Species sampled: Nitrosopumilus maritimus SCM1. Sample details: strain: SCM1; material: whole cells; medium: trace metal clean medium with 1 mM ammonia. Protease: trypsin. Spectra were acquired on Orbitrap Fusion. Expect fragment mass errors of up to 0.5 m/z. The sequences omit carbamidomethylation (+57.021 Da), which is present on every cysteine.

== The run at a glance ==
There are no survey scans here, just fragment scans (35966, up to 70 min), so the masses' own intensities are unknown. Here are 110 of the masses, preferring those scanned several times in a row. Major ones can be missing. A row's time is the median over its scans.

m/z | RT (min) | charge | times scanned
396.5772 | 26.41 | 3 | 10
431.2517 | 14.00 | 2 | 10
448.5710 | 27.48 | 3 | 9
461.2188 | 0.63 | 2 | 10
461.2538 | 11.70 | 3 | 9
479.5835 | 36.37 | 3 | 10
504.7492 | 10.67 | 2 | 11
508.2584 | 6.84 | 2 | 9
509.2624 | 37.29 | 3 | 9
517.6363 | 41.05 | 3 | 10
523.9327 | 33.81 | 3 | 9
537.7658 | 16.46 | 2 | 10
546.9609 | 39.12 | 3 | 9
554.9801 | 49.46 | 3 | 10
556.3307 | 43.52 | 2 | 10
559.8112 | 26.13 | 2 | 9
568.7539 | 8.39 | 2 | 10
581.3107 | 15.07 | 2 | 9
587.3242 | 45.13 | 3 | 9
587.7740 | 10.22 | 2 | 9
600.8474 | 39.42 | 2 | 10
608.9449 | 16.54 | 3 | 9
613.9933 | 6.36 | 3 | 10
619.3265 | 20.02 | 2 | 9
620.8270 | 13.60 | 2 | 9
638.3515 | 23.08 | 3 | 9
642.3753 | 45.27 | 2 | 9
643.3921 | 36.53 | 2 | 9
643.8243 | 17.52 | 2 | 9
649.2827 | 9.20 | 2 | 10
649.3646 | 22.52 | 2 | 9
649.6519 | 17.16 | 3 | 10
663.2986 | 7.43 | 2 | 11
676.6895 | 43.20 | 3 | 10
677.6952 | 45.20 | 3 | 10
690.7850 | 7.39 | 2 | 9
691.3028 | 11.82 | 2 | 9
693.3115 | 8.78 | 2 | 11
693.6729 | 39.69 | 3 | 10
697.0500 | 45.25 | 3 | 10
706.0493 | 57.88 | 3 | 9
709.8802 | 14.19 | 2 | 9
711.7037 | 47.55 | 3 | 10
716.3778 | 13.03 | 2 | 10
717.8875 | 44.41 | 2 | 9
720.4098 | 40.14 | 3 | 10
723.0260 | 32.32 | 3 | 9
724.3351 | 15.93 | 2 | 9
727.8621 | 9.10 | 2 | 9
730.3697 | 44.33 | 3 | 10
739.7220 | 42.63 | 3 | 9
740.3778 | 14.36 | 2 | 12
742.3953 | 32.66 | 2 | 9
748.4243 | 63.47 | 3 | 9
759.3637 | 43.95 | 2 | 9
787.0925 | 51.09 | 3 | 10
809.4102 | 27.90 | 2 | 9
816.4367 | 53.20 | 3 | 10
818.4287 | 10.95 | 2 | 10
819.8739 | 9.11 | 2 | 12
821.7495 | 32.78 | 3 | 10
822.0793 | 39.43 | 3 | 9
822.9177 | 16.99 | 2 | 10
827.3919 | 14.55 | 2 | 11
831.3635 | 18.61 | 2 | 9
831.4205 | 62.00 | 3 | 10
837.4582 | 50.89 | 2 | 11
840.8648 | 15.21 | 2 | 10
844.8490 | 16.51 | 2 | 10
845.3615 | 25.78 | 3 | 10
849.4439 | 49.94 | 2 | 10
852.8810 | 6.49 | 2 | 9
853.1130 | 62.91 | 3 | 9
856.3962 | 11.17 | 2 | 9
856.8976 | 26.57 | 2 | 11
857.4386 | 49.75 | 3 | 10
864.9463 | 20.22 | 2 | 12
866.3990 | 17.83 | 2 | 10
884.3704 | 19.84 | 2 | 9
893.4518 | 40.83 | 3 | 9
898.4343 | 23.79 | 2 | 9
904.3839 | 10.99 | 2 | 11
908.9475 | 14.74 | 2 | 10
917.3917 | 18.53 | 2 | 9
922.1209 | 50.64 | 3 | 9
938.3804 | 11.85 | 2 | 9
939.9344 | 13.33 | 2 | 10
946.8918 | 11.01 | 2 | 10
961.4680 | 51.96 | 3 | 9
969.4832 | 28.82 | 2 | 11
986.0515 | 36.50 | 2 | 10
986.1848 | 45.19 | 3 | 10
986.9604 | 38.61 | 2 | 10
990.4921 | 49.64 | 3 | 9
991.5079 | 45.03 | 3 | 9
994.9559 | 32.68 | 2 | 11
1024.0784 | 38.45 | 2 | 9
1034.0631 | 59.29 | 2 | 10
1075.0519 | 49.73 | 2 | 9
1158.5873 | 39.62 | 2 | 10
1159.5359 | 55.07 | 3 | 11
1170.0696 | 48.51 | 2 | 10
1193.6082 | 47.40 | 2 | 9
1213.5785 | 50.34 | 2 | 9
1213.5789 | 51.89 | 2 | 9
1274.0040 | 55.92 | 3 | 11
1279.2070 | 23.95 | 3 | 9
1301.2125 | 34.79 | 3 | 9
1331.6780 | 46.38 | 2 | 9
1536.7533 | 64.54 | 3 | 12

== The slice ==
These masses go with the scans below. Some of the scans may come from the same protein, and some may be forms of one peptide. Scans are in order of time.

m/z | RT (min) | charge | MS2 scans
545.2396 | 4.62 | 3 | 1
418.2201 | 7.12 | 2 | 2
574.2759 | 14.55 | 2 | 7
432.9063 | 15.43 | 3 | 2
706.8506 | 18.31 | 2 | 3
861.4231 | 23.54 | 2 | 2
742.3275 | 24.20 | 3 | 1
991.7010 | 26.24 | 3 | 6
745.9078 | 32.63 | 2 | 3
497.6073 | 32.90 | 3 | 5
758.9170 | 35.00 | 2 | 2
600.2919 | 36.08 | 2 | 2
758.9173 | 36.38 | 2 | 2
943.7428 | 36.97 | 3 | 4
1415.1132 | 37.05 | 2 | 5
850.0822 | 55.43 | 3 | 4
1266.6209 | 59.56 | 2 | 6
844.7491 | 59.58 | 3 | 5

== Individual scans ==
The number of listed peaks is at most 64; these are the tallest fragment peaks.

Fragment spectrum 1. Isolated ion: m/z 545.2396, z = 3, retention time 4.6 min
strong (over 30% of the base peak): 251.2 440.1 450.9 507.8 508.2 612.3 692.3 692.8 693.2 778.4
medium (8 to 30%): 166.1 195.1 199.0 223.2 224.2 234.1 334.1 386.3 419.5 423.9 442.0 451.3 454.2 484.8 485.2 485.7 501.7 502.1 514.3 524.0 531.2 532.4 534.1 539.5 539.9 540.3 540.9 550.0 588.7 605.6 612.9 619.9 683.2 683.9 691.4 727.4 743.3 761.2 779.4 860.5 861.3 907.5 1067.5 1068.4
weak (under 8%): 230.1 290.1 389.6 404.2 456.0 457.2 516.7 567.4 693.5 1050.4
Top hit: LHCGVCESCNNRK
Match probability: 99%
Protein: 7-cyano-7-deazaguanine synthase (Nmar_0040, A9A531)
Marked peaks:
223.2 a2
251.2 b2
454.2 y7++
507.8 y12+++
514.3 y4-NH3
531.2 y4
539.5 precursor-H2O+++
567.4 b5
612.3 y10++
691.4 y5
692.3 y11++
727.4 b6
778.4 y6
779.4 y6 isotope
907.5 y7
1050.4 y8-NH3
1067.5 y8
1068.4 y8 isotope

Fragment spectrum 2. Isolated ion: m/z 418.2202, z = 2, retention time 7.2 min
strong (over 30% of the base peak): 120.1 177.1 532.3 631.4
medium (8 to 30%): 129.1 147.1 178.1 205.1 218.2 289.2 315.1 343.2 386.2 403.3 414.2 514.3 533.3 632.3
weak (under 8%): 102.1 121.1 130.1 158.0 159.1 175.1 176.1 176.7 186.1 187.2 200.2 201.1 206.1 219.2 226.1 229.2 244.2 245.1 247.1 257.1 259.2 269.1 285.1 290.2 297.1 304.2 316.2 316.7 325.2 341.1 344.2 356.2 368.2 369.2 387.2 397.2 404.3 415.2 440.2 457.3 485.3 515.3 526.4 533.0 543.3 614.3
Top hit: GFVENAAK
Match probability: 99%
Protein: Short-chain dehydrogenase/reductase SDR (Nmar_1786, A9A3Y2)
Marked peaks:
120.1 F immonium
129.1 y1-H2O
147.1 y1
177.1 a2
201.1 y2-NH3
205.1 b2
218.2 y2
289.2 y3
386.2 y4-NH3
387.2 y4-NH3 isotope
403.3 y4
404.3 y4 isotope
514.3 y5-H2O
532.3 y5
614.3 y6-NH3
631.4 y6
632.3 y6 isotope

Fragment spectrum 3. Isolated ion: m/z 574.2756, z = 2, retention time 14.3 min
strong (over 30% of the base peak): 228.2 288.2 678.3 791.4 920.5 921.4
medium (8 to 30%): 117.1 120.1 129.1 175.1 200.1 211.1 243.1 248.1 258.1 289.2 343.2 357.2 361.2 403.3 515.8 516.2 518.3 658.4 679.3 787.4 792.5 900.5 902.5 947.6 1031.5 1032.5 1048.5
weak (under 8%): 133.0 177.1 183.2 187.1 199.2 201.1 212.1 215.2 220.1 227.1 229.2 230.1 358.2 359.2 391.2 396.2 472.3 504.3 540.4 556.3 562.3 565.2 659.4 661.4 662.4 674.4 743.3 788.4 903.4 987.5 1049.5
Top hit: VQEICDDLR
Match probability: 99%
Protein: Phosphoribosylformylglycinamidine synthase subunit PurS (purS, A9A5G2)
Marked peaks:
175.1 y1
200.1 a2
211.1 b2-NH3
228.2 b2
288.2 y2
357.2 b3
358.2 b3 isotope
396.2 y6++
403.3 y3
515.8 y8-H2O++
518.3 y4
661.4 y5-NH3
678.3 y5
679.3 y5 isotope
791.4 y6
792.5 y6 isotope
902.5 y7-H2O
920.5 y7
921.4 y7 isotope
1031.5 y8-NH3
1032.5 y8-NH3 isotope
1048.5 y8
1049.5 y8 isotope

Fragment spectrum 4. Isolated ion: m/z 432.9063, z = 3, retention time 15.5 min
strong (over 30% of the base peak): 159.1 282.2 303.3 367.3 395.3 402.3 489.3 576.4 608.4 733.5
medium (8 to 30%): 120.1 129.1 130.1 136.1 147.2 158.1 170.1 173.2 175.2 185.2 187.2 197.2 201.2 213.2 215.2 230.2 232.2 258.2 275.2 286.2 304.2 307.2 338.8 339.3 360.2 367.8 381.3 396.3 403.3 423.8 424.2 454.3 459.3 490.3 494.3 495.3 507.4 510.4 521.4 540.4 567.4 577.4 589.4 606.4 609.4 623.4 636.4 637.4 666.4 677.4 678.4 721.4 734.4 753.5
Top hit: SGHIVNLSSVAGR
Match probability: 99%
Protein: Short-chain dehydrogenase/reductase SDR (Nmar_1786, A9A3Y2)
Marked peaks:
158.1 y1-NH3
175.2 y1
215.2 y2-NH3
232.2 y2
282.2 b3
286.2 y3-NH3
303.3 y3
367.3 a4
395.3 b4
396.3 b4 isotope
402.3 y4
403.3 y4 isotope
489.3 y5
490.3 y5 isotope
494.3 b5
495.3 b5 isotope
576.4 y6
577.4 y6 isotope
608.4 b6
609.4 b6 isotope
721.4 b7

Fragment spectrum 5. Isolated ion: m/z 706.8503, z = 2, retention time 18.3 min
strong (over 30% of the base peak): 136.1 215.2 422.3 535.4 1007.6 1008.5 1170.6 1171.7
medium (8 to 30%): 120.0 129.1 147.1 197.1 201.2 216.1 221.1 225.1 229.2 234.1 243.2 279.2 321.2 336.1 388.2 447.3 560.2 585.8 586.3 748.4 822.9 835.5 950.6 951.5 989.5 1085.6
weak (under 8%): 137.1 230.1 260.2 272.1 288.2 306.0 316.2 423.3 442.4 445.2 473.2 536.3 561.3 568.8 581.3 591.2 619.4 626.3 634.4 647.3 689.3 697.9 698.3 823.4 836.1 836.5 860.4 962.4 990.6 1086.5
Top hit: ELYGDSNVLTSSK
Match probability: 99%
Protein: 7-cyano-7-deazaguanine synthase (Nmar_0040, A9A531)
Marked peaks:
129.1 y1-H2O
136.1 Y immonium
147.1 y1
215.2 a2
225.1 b2-H2O
234.1 y2
243.2 b2
321.2 y3
388.2 b3-H2O
422.3 y4
423.3 y4 isotope
445.2 b4-H2O
535.4 y5
536.3 y5 isotope
560.2 b5-H2O
585.8 y11++
634.4 y6
647.3 b6-H2O
697.9 precursor-H2O++
748.4 y7
835.5 y8
860.4 b8-H2O
950.6 y9
951.5 y9 isotope
989.5 y10-H2O
1007.6 y10
1008.5 y10 isotope
1170.6 y11
1171.7 y11 isotope

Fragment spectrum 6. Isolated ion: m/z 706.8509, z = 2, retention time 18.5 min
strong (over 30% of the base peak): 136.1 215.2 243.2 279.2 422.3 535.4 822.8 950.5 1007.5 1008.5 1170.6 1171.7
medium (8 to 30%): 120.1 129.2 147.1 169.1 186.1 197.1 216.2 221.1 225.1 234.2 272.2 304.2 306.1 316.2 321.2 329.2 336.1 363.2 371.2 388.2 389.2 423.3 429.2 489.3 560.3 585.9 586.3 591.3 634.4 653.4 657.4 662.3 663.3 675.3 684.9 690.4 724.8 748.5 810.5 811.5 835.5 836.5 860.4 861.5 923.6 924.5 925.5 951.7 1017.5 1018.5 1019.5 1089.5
Same precursor as scan 5 and at about the same time. Recurring here: that scan's y5, y6, y7, y8, y9, y10, y11 and y11++.
Top hit: ELYGDSNVLTSSK
Match probability: 99%
Protein: 7-cyano-7-deazaguanine synthase (Nmar_0040, A9A531)
Marked peaks:
129.2 y1-H2O
136.1 Y immonium
147.1 y1
215.2 a2
225.1 b2-H2O
234.2 y2
243.2 b2
304.2 y3-NH3
321.2 y3
388.2 b3-H2O
422.3 y4
423.3 y4 isotope
535.4 y5
560.3 b5-H2O
585.9 y11++
634.4 y6
748.5 y7
835.5 y8
836.5 y8 isotope
860.4 b8-H2O
950.5 y9
951.7 y9 isotope
1007.5 y10
1008.5 y10 isotope
1170.6 y11
1171.7 y11 isotope

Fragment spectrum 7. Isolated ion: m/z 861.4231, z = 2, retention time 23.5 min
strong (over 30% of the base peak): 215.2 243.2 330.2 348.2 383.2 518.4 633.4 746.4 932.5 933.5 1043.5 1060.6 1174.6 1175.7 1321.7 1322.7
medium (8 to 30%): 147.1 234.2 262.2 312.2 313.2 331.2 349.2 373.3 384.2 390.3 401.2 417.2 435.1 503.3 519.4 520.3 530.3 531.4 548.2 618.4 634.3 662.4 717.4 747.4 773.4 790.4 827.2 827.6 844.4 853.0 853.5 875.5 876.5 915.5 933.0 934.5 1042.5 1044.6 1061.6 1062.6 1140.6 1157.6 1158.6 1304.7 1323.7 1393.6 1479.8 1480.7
Top hit: LESAFNQGEIDGINSK
Match probability: 99%
Protein: 7-cyano-7-deazaguanine synthase (Nmar_0040, A9A531)
Marked peaks:
147.1 y1
215.2 a2
234.2 y2
243.2 b2
312.2 b3-H2O
330.2 b3
348.2 y3
373.3 a4
383.2 b4-H2O
401.2 b4
518.4 y5
519.4 y5 isotope
520.3 a5
530.3 b5-H2O
548.2 b5
633.4 y6
662.4 b6
746.4 y7
747.4 y7 isotope
773.4 b7-NH3
790.4 b7
875.5 y8
876.5 y8 isotope
915.5 y9-NH3
932.5 y9
1042.5 y10-H2O
1043.5 y10-NH3
1044.6 y10-NH3 isotope
1060.6 y10
1061.6 y10 isotope
1174.6 y11
1175.7 y11 isotope
1304.7 y12-NH3
1321.7 y12
1322.7 y12 isotope
1479.8 y14

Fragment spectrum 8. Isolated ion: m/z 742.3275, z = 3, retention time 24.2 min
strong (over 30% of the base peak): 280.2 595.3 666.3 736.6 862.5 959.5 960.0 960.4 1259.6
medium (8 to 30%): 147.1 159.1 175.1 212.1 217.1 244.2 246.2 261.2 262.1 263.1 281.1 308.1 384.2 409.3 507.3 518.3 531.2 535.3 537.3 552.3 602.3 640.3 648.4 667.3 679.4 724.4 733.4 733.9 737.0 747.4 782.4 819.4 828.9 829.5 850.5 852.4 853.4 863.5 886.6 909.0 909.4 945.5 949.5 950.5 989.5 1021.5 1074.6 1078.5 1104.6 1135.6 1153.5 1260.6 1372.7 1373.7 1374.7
Top hit: CFTCGNLIADKYDDYQNK
Match probability: 99%
Protein: DNA-directed RNA polymerase subunit Rpo10 (rpo10, A9A430)
Marked peaks:
147.1 y1
244.2 y2-NH3
261.2 y2
280.2 a2
308.1 b2
409.3 b3
535.3 y4-NH3
537.3 y8++
552.3 y4
736.6 precursor-H2O+++
782.4 y6
909.0 y15++
945.5 y7
949.5 b8-NH3
959.5 y16++
1259.6 y10
1260.6 y10 isotope
1372.7 y11
1373.7 y11 isotope

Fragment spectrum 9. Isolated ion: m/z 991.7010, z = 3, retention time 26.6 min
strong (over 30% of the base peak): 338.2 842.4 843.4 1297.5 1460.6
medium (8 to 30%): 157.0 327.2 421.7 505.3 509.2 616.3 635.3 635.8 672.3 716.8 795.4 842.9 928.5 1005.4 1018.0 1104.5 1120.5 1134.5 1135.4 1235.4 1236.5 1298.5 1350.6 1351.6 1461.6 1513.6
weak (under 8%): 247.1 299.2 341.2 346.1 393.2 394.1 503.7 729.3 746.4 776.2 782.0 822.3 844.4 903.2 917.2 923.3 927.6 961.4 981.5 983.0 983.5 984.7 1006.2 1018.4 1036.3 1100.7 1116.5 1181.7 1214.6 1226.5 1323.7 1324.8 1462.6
Top hit: YEDETHDEDYYYDDDYPEYDYR
Match probability: 90%
Protein: Uncharacterized protein (Nmar_0377, A9A574)
Marked peaks:
338.2 y2
421.7 y6++
509.2 a4
616.3 y4
842.4 y6
927.6 b14++
1005.4 y7
1120.5 y8
1134.5 b9
1135.4 b9 isotope
1235.4 y9
1236.5 y9 isotope
1297.5 b10
1298.5 b10 isotope
1350.6 y10
1351.6 y10 isotope
1460.6 b11
1461.6 b11 isotope
1513.6 y11

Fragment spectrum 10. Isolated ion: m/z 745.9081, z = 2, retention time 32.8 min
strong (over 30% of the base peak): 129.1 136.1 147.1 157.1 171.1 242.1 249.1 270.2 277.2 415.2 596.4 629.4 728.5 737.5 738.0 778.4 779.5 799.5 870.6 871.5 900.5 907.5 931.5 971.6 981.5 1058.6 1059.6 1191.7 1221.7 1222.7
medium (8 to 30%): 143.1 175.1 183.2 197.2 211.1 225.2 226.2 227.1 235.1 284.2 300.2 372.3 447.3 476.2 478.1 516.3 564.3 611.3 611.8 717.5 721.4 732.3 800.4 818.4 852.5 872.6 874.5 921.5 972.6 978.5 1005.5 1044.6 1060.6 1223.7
Top hit: GVLYSTAAVITHMK
Match probability: 99%
Protein: Short-chain dehydrogenase/reductase SDR (Nmar_1786, A9A3Y2)
Marked peaks:
129.1 a2
136.1 Y immonium
147.1 y1
157.1 b2
242.1 a3
270.2 b3
415.2 y3
516.3 y4
611.3 y11++ or y5-H2O
629.4 y5
717.5 y13++
728.5 y6
799.5 y7
800.4 y7 isotope
852.5 y8-H2O
870.6 y8
971.6 y9
972.6 y9 isotope
1058.6 y10
1059.6 y10 isotope
1221.7 y11
1222.7 y11 isotope

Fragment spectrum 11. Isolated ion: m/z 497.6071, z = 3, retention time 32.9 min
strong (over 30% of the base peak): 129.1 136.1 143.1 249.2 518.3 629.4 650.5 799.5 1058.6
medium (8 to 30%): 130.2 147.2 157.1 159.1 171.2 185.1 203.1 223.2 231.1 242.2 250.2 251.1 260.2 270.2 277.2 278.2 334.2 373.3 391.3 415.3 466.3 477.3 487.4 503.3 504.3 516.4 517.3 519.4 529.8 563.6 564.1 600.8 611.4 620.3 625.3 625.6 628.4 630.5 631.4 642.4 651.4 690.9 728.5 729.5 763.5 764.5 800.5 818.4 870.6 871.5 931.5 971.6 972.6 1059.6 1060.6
The same neutral mass as scan 10, in a different charge state and at about the same time. The peaks in common include that scan's y3, y4, y5, y6, y7, y8, y9 and y10.
Top hit: GVLYSTAAVITHMK
Match probability: 99%
Protein: Short-chain dehydrogenase/reductase SDR (Nmar_1786, A9A3Y2)
Marked peaks:
129.1 a2 or y1-H2O
136.1 Y immonium
147.2 y1
157.1 b2
242.2 a3
260.2 y2-H2O
270.2 b3
278.2 y2
373.3 b8-H2O++
415.3 y3
516.4 y4
517.3 y4 isotope
529.8 y10++ or b11-H2O++
611.4 y11++ or y5-H2O
629.4 y5
630.5 y5 isotope
728.5 y6
729.5 y6 isotope
763.5 b8
764.5 b8 isotope
799.5 y7
800.5 y7 isotope
870.6 y8
871.5 y8 isotope
971.6 y9
972.6 y9 isotope
1058.6 y10
1059.6 y10 isotope

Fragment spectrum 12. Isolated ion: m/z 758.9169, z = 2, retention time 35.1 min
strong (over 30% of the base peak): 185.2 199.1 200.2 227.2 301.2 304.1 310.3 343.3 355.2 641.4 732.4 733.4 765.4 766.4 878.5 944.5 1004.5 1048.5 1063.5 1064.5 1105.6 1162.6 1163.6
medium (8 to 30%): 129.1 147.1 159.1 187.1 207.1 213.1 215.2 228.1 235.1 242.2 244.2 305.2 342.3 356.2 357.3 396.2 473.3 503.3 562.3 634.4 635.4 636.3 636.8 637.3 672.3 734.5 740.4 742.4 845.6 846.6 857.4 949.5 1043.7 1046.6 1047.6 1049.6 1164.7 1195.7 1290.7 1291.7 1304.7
Top hit: IIQVNAIMMEQVK
Match probability: 99%
Protein: Uncharacterized protein (Nmar_0377, A9A574)
Marked peaks:
129.1 y1-H2O
147.1 y1
199.1 a2
227.2 b2
355.2 b3
357.3 y3-NH3
503.3 y4
634.4 y5
765.4 y6
766.4 y6 isotope
878.5 y7
949.5 y8
1046.6 y9-NH3
1063.5 y9
1064.5 y9 isotope
1162.6 y10
1163.6 y10 isotope
1290.7 y11
1291.7 y11 isotope

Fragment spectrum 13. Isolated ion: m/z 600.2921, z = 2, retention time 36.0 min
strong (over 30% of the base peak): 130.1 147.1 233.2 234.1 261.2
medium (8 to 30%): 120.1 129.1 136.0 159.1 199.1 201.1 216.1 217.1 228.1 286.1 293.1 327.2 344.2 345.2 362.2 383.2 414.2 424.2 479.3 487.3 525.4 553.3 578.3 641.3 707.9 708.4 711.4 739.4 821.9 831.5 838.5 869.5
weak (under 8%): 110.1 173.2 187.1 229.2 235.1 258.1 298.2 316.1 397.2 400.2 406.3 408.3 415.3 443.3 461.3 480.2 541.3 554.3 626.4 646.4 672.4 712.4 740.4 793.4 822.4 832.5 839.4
Top hit: FIYEWVQSQ
Match probability: 99%
Protein: Uncharacterized protein (Nmar_0377, A9A574)
Marked peaks:
129.1 y1-H2O
130.1 y1-NH3
136.0 Y immonium
147.1 y1
159.1 W immonium
216.1 y2-H2O
217.1 y2-NH3
233.2 a2
234.1 y2
261.2 b2
344.2 y3-H2O
362.2 y3
406.3 b3-H2O
424.2 b3
443.3 y4-H2O
461.3 y4
553.3 b4
554.3 b4 isotope
711.4 a5
739.4 b5
740.4 b5 isotope
838.5 b6

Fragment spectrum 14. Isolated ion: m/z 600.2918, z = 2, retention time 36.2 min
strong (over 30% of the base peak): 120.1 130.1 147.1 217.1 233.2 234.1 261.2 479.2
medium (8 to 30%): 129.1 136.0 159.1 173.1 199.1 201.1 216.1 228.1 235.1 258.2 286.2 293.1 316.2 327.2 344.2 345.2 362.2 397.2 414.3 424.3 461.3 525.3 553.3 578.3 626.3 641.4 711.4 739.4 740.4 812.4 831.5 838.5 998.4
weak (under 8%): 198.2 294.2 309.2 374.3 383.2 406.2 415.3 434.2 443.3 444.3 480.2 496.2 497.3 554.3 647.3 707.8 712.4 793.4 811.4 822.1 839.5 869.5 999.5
Same precursor as scan 13 and at about the same time. Recurring here: scan 13's b3, b4, b5, b6, y1, y2, y3 and y4.
Top hit: FIYEWVQSQ
Match probability: 99%
Protein: Uncharacterized protein (Nmar_0377, A9A574)
Marked peaks:
129.1 y1-H2O
130.1 y1-NH3
136.0 Y immonium
147.1 y1
159.1 W immonium
216.1 y2-H2O
217.1 y2-NH3
233.2 a2
234.1 y2
261.2 b2
344.2 y3-H2O
362.2 y3
406.2 b3-H2O
424.3 b3
443.3 y4-H2O
444.3 y4-NH3
461.3 y4
525.3 a4
553.3 b4
554.3 b4 isotope
647.3 y5
739.4 b5
740.4 b5 isotope
838.5 b6

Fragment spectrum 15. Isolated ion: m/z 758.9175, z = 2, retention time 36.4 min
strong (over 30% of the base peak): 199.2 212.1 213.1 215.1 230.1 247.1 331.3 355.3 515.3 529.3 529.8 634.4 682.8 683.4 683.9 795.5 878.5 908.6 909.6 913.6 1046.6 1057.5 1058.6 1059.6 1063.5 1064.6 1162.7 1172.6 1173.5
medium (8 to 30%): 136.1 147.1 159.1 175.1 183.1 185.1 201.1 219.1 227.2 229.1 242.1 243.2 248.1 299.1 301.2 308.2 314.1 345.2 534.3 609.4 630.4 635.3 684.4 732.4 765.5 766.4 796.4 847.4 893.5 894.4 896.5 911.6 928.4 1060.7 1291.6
Same precursor as scan 12. Shared peaks include that scan's b2, b3, y1, y5, y6, y7, y9 and y10.
Top hit: IIQVNAIMMEQVK
Match probability: 90%
Protein: Uncharacterized protein (Nmar_0377, A9A574)
Marked peaks:
147.1 y1
199.2 a2
227.2 b2
229.1 y2-NH3
355.3 b3
634.4 y5
765.5 y6
878.5 y7
1063.5 y9
1064.6 y9 isotope
1162.7 y10

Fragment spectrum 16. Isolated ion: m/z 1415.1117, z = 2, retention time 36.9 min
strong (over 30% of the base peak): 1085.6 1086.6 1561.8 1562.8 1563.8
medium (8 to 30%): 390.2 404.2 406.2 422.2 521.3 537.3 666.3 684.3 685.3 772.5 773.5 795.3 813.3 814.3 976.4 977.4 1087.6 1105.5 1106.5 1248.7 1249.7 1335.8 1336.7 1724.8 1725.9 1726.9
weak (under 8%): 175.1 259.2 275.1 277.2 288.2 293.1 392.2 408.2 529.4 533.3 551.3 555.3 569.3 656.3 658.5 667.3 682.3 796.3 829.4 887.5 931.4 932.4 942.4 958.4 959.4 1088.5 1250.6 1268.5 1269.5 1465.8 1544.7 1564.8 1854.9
Top hit: EYDFEEYEYPESYPTDNEQILR
Match probability: 99%
Protein: Uncharacterized protein (Nmar_0377, A9A574)
Marked peaks:
175.1 y1
275.1 b2-H2O
288.2 y2
293.1 b2
390.2 b3-H2O
408.2 b3
529.4 y4
537.3 b4-H2O
555.3 b4
656.3 a5
658.5 y5
666.3 b5-H2O
684.3 b5
685.3 b5 isotope
772.5 y6
773.5 y6 isotope
795.3 b6-H2O
813.3 b6
814.3 b6 isotope
887.5 y7
958.4 b7-H2O
976.4 b7
977.4 b7 isotope
1085.6 y9
1086.6 y9 isotope
1105.5 b8
1248.7 y10
1249.7 y10 isotope
1268.5 b9
1335.8 y11
1336.7 y11 isotope
1544.7 y13-NH3
1561.8 y13
1724.8 y14

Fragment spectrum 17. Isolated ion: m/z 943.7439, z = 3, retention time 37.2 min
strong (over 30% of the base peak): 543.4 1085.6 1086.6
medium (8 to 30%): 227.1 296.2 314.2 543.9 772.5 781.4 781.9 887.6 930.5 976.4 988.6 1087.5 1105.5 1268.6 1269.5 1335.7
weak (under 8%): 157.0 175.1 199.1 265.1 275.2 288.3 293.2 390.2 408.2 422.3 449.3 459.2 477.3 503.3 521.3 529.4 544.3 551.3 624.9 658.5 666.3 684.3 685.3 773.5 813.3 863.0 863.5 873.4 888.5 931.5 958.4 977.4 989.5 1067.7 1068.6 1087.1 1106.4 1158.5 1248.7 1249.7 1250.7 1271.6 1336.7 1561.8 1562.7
Same neutral mass as scan 16, at another charge and at about the same time. The peaks in common include scan 16's y4, y5, y6, y7, y9, y10, y11 and y13.
Top hit: EYDFEEYEYPESYPTDNEQILR
Match probability: 99%
Protein: Uncharacterized protein (Nmar_0377, A9A574)
Marked peaks:
175.1 y1
275.2 b2-H2O
288.3 y2
293.2 b2
390.2 b3-H2O
408.2 b3
529.4 y4
543.4 y9++
624.9 y10++
658.5 y5
666.3 b5-H2O
684.3 b5
685.3 b5 isotope
772.5 y6
773.5 y6 isotope
781.4 y13++
813.3 b6
863.0 y14++
887.6 y7
888.5 y7 isotope
958.4 b7-H2O
976.4 b7
977.4 b7 isotope
988.6 y8
989.5 y8 isotope
1067.7 y9-H2O
1085.6 y9
1105.5 b8
1106.4 b8 isotope
1248.7 y10
1268.6 b9
1269.5 b9 isotope
1271.6 b20++
1335.7 y11
1336.7 y11 isotope
1561.8 y13
1562.7 y13 isotope

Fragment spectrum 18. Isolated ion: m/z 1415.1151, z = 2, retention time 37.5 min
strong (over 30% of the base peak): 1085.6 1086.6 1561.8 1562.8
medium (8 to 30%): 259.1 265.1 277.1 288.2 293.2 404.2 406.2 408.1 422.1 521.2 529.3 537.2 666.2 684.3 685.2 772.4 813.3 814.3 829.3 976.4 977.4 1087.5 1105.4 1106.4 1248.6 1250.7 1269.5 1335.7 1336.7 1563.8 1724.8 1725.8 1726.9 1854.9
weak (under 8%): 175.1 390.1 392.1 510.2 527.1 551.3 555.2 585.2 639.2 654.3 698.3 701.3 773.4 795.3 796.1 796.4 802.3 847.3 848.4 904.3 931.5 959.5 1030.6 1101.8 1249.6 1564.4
Same neutral mass as scan 17, at another charge and at about the same time. The peaks in common include scan 17's y1, y2, y4, y6, y9, y10, y11 and y13.
Top hit: EYDFEEYEYPESYPTDNEQILR
Match probability: 99%
Protein: Uncharacterized protein (Nmar_0377, A9A574)
Marked peaks:
175.1 y1
265.1 a2
288.2 y2
293.2 b2
390.1 b3-H2O
408.1 b3
527.1 a4
529.3 y4
537.2 b4-H2O
555.2 b4
666.2 b5-H2O
684.3 b5
685.2 b5 isotope
772.4 y6
773.4 y6 isotope
795.3 b6-H2O
813.3 b6
814.3 b6 isotope
976.4 b7
977.4 b7 isotope
1085.6 y9
1086.6 y9 isotope
1105.4 b8
1106.4 b8 isotope
1248.6 y10
1249.6 y10 isotope
1269.5 y20++
1335.7 y11
1336.7 y11 isotope
1561.8 y13
1724.8 y14

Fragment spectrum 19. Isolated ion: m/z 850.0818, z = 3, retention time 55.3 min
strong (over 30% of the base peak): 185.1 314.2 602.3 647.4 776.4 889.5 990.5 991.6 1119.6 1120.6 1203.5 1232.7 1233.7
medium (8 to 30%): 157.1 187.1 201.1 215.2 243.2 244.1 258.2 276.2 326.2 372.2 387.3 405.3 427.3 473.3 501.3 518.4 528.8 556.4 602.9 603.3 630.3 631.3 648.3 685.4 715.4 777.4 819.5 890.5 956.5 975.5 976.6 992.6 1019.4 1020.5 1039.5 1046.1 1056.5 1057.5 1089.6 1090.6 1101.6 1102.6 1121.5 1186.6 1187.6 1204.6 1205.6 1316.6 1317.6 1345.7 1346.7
Top hit: IAELEEENQM[Oxidation]LLETIEELEEK
Match probability: 99%
Protein: Uncharacterized protein (Nmar_0377, A9A574)
Marked peaks:
157.1 a2
185.1 b2
258.2 y2-H2O
276.2 y2
314.2 b3
387.3 y3-H2O
405.3 y3
427.3 b4
501.3 y4-NH3
518.4 y4
556.4 b5
602.3 b10++
630.3 y5-NH3
647.4 y5
648.3 y5 isotope
685.4 b6
715.4 b12++
776.4 y6
777.4 y6 isotope
889.5 y7
890.5 y7 isotope
990.5 y8
991.6 y8 isotope
1039.5 b9-NH3
1056.5 b9
1057.5 b9 isotope
1101.6 y9-H2O
1102.6 y9-H2O isotope
1119.6 y9
1120.6 y9 isotope
1186.6 b10-NH3
1203.5 b10
1204.6 b10 isotope
1232.7 y10
1233.7 y10 isotope
1316.6 b11
1317.6 b11 isotope
1345.7 y11
1346.7 y11 isotope

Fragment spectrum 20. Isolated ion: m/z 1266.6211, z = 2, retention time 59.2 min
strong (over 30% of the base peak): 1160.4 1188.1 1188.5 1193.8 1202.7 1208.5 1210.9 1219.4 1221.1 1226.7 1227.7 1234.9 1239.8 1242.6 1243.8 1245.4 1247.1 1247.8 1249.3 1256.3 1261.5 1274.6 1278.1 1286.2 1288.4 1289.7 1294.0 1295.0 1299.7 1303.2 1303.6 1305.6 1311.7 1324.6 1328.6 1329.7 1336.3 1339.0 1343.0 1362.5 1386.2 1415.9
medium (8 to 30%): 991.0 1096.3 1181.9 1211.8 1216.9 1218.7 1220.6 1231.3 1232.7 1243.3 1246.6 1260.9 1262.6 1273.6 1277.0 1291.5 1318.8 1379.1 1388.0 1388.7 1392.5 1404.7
Top hit: IAELEEENQMLLETIEELEEK
Match probability: 60%
Protein: Uncharacterized protein (Nmar_0377, A9A574), if the peptide is right
Marked peaks:
1232.7 y10

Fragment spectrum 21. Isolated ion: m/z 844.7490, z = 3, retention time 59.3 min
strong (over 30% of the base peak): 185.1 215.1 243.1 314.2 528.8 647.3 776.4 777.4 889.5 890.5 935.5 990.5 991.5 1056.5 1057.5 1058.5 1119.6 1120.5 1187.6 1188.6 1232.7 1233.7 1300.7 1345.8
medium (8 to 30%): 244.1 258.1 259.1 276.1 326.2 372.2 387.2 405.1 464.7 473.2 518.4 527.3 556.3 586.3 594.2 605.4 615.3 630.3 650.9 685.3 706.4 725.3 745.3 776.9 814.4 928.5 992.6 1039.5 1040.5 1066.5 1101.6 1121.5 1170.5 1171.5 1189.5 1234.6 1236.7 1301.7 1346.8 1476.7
Against scan 19, this peptide measures about 16.00 Da lighter. Shared peaks include scan 19's y4, y5, y6, y7, y8, y9, y10 and y11. Moved by the same mass, divided by the ion's charge: that scan's b10 to 1187.6, b10++ to 594.2, b11 to 1300.7.
Top hit: IAELEEENQMLLETIEELEEK
Match probability: 99%
Protein: Uncharacterized protein (Nmar_0377, A9A574)
Marked peaks:
185.1 b2
276.1 y2
314.2 b3
387.2 y3-H2O
405.1 y3
464.7 b8++
518.4 y4
556.3 b5
594.2 b10++
630.3 y5-NH3
647.3 y5
650.9 b11++
685.3 b6
776.4 y6
814.4 b7
889.5 y7
890.5 y7 isotope
928.5 b8
990.5 y8
991.5 y8 isotope
1039.5 b9-NH3
1040.5 b9-NH3 isotope
1056.5 b9
1057.5 b9 isotope
1119.6 y9
1120.5 y9 isotope
1170.5 b10-NH3
1171.5 b10-NH3 isotope
1187.6 b10
1188.6 b10 isotope
1232.7 y10
1233.7 y10 isotope
1300.7 b11
1301.7 b11 isotope
1345.8 y11
1346.8 y11 isotope
1476.7 y12

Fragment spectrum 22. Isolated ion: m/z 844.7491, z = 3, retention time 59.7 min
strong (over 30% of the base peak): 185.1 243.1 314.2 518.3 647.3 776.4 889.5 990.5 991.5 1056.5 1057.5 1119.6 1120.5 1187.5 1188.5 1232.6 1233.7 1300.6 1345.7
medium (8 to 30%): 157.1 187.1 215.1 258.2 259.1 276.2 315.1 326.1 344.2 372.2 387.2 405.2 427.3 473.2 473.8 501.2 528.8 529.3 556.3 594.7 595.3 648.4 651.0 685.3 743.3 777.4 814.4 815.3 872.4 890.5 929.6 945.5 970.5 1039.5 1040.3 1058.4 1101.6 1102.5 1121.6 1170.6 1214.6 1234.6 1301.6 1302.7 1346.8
Same precursor as scan 21 and at about the same time. Recurring here: that scan's y4, y5, y6, y7, y8, y9, y10 and y11.
Top hit: IAELEEENQMLLETIEELEEK
Match probability: 99%
Protein: Uncharacterized protein (Nmar_0377, A9A574)
Marked peaks:
157.1 a2
185.1 b2
258.2 y2-H2O
259.1 y2-NH3
276.2 y2
314.2 b3
387.2 y3-H2O
405.2 y3
427.3 b4
518.3 y4
528.8 b9++
556.3 b5
647.3 y5
648.4 y5 isotope
651.0 b11++
685.3 b6
776.4 y6
777.4 y6 isotope
814.4 b7
815.3 b7 isotope
889.5 y7
890.5 y7 isotope
990.5 y8
991.5 y8 isotope
1039.5 b9-NH3
1040.3 b9-NH3 isotope
1056.5 b9
1057.5 b9 isotope
1119.6 y9
1120.5 y9 isotope
1170.6 b10-NH3
1187.5 b10
1188.5 b10 isotope
1214.6 y10-H2O
1232.6 y10
1233.7 y10 isotope
1300.6 b11
1301.6 b11 isotope
1345.7 y11
1346.8 y11 isotope

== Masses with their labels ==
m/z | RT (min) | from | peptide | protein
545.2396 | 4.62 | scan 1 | LHCGVCESCNNRK | 7-cyano-7-deazaguanine synthase (A9A531)
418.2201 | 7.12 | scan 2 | GFVENAAK | Short-chain dehydrogenase/reductase SDR (A9A3Y2)
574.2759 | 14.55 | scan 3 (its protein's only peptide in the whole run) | VQEICDDLR | purS (rests on one peptide)
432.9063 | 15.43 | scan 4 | SGHIVNLSSVAGR | Short-chain dehydrogenase/reductase SDR (A9A3Y2)
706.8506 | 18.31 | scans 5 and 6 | ELYGDSNVLTSSK | 7-cyano-7-deazaguanine synthase (A9A531)
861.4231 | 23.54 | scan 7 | LESAFNQGEIDGINSK | 7-cyano-7-deazaguanine synthase (A9A531)
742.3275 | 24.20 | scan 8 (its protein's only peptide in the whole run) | CFTCGNLIADKYDDYQNK | rpo10 (rests on one peptide)
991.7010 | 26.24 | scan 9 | YEDETHDEDYYYDDDYPEYDYR | Uncharacterized protein (A9A574)
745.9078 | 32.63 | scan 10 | GVLYSTAAVITHMK | Short-chain dehydrogenase/reductase SDR (A9A3Y2)
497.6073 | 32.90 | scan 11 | GVLYSTAAVITHMK | Short-chain dehydrogenase/reductase SDR (A9A3Y2)
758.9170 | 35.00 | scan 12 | IIQVNAIMMEQVK | Uncharacterized protein (A9A574)
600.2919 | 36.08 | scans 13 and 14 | FIYEWVQSQ | Uncharacterized protein (A9A574)
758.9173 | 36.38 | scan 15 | IIQVNAIMMEQVK | Uncharacterized protein (A9A574)
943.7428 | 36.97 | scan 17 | EYDFEEYEYPESYPTDNEQILR | Uncharacterized protein (A9A574)
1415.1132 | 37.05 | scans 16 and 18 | EYDFEEYEYPESYPTDNEQILR | Uncharacterized protein (A9A574)
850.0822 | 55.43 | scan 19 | IAELEEENQM[Oxidation]LLETIEELEEK | Uncharacterized protein (A9A574)
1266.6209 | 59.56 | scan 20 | IAELEEENQMLLETIEELEEK (uncertain) | Uncharacterized protein (A9A574), if the peptide is right
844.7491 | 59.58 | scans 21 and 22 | IAELEEENQMLLETIEELEEK | Uncharacterized protein (A9A574)

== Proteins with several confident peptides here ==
- Scans 1, 5, 6 and 7: 3 peptides of 7-cyano-7-deazaguanine synthase (Nmar_0040, A9A531). These scans cover residues 67-79, 137-152 and 196-208 of its 224 residues.
- Scans 2, 4, 10 and 11: 3 peptides of Short-chain dehydrogenase/reductase SDR (Nmar_1786, A9A3Y2). These scans cover residues 115-128, 132-144 and 202-209 of its 246 residues.
- Scans 9, 12, 13, 14, 15, 16, 17, 18, 19, 21 and 22: 5 peptides of Uncharacterized protein (Nmar_0377, A9A574). These scans cover residues 205-248 and 253-295 of its 295 residues. Scan 20 may belong here too.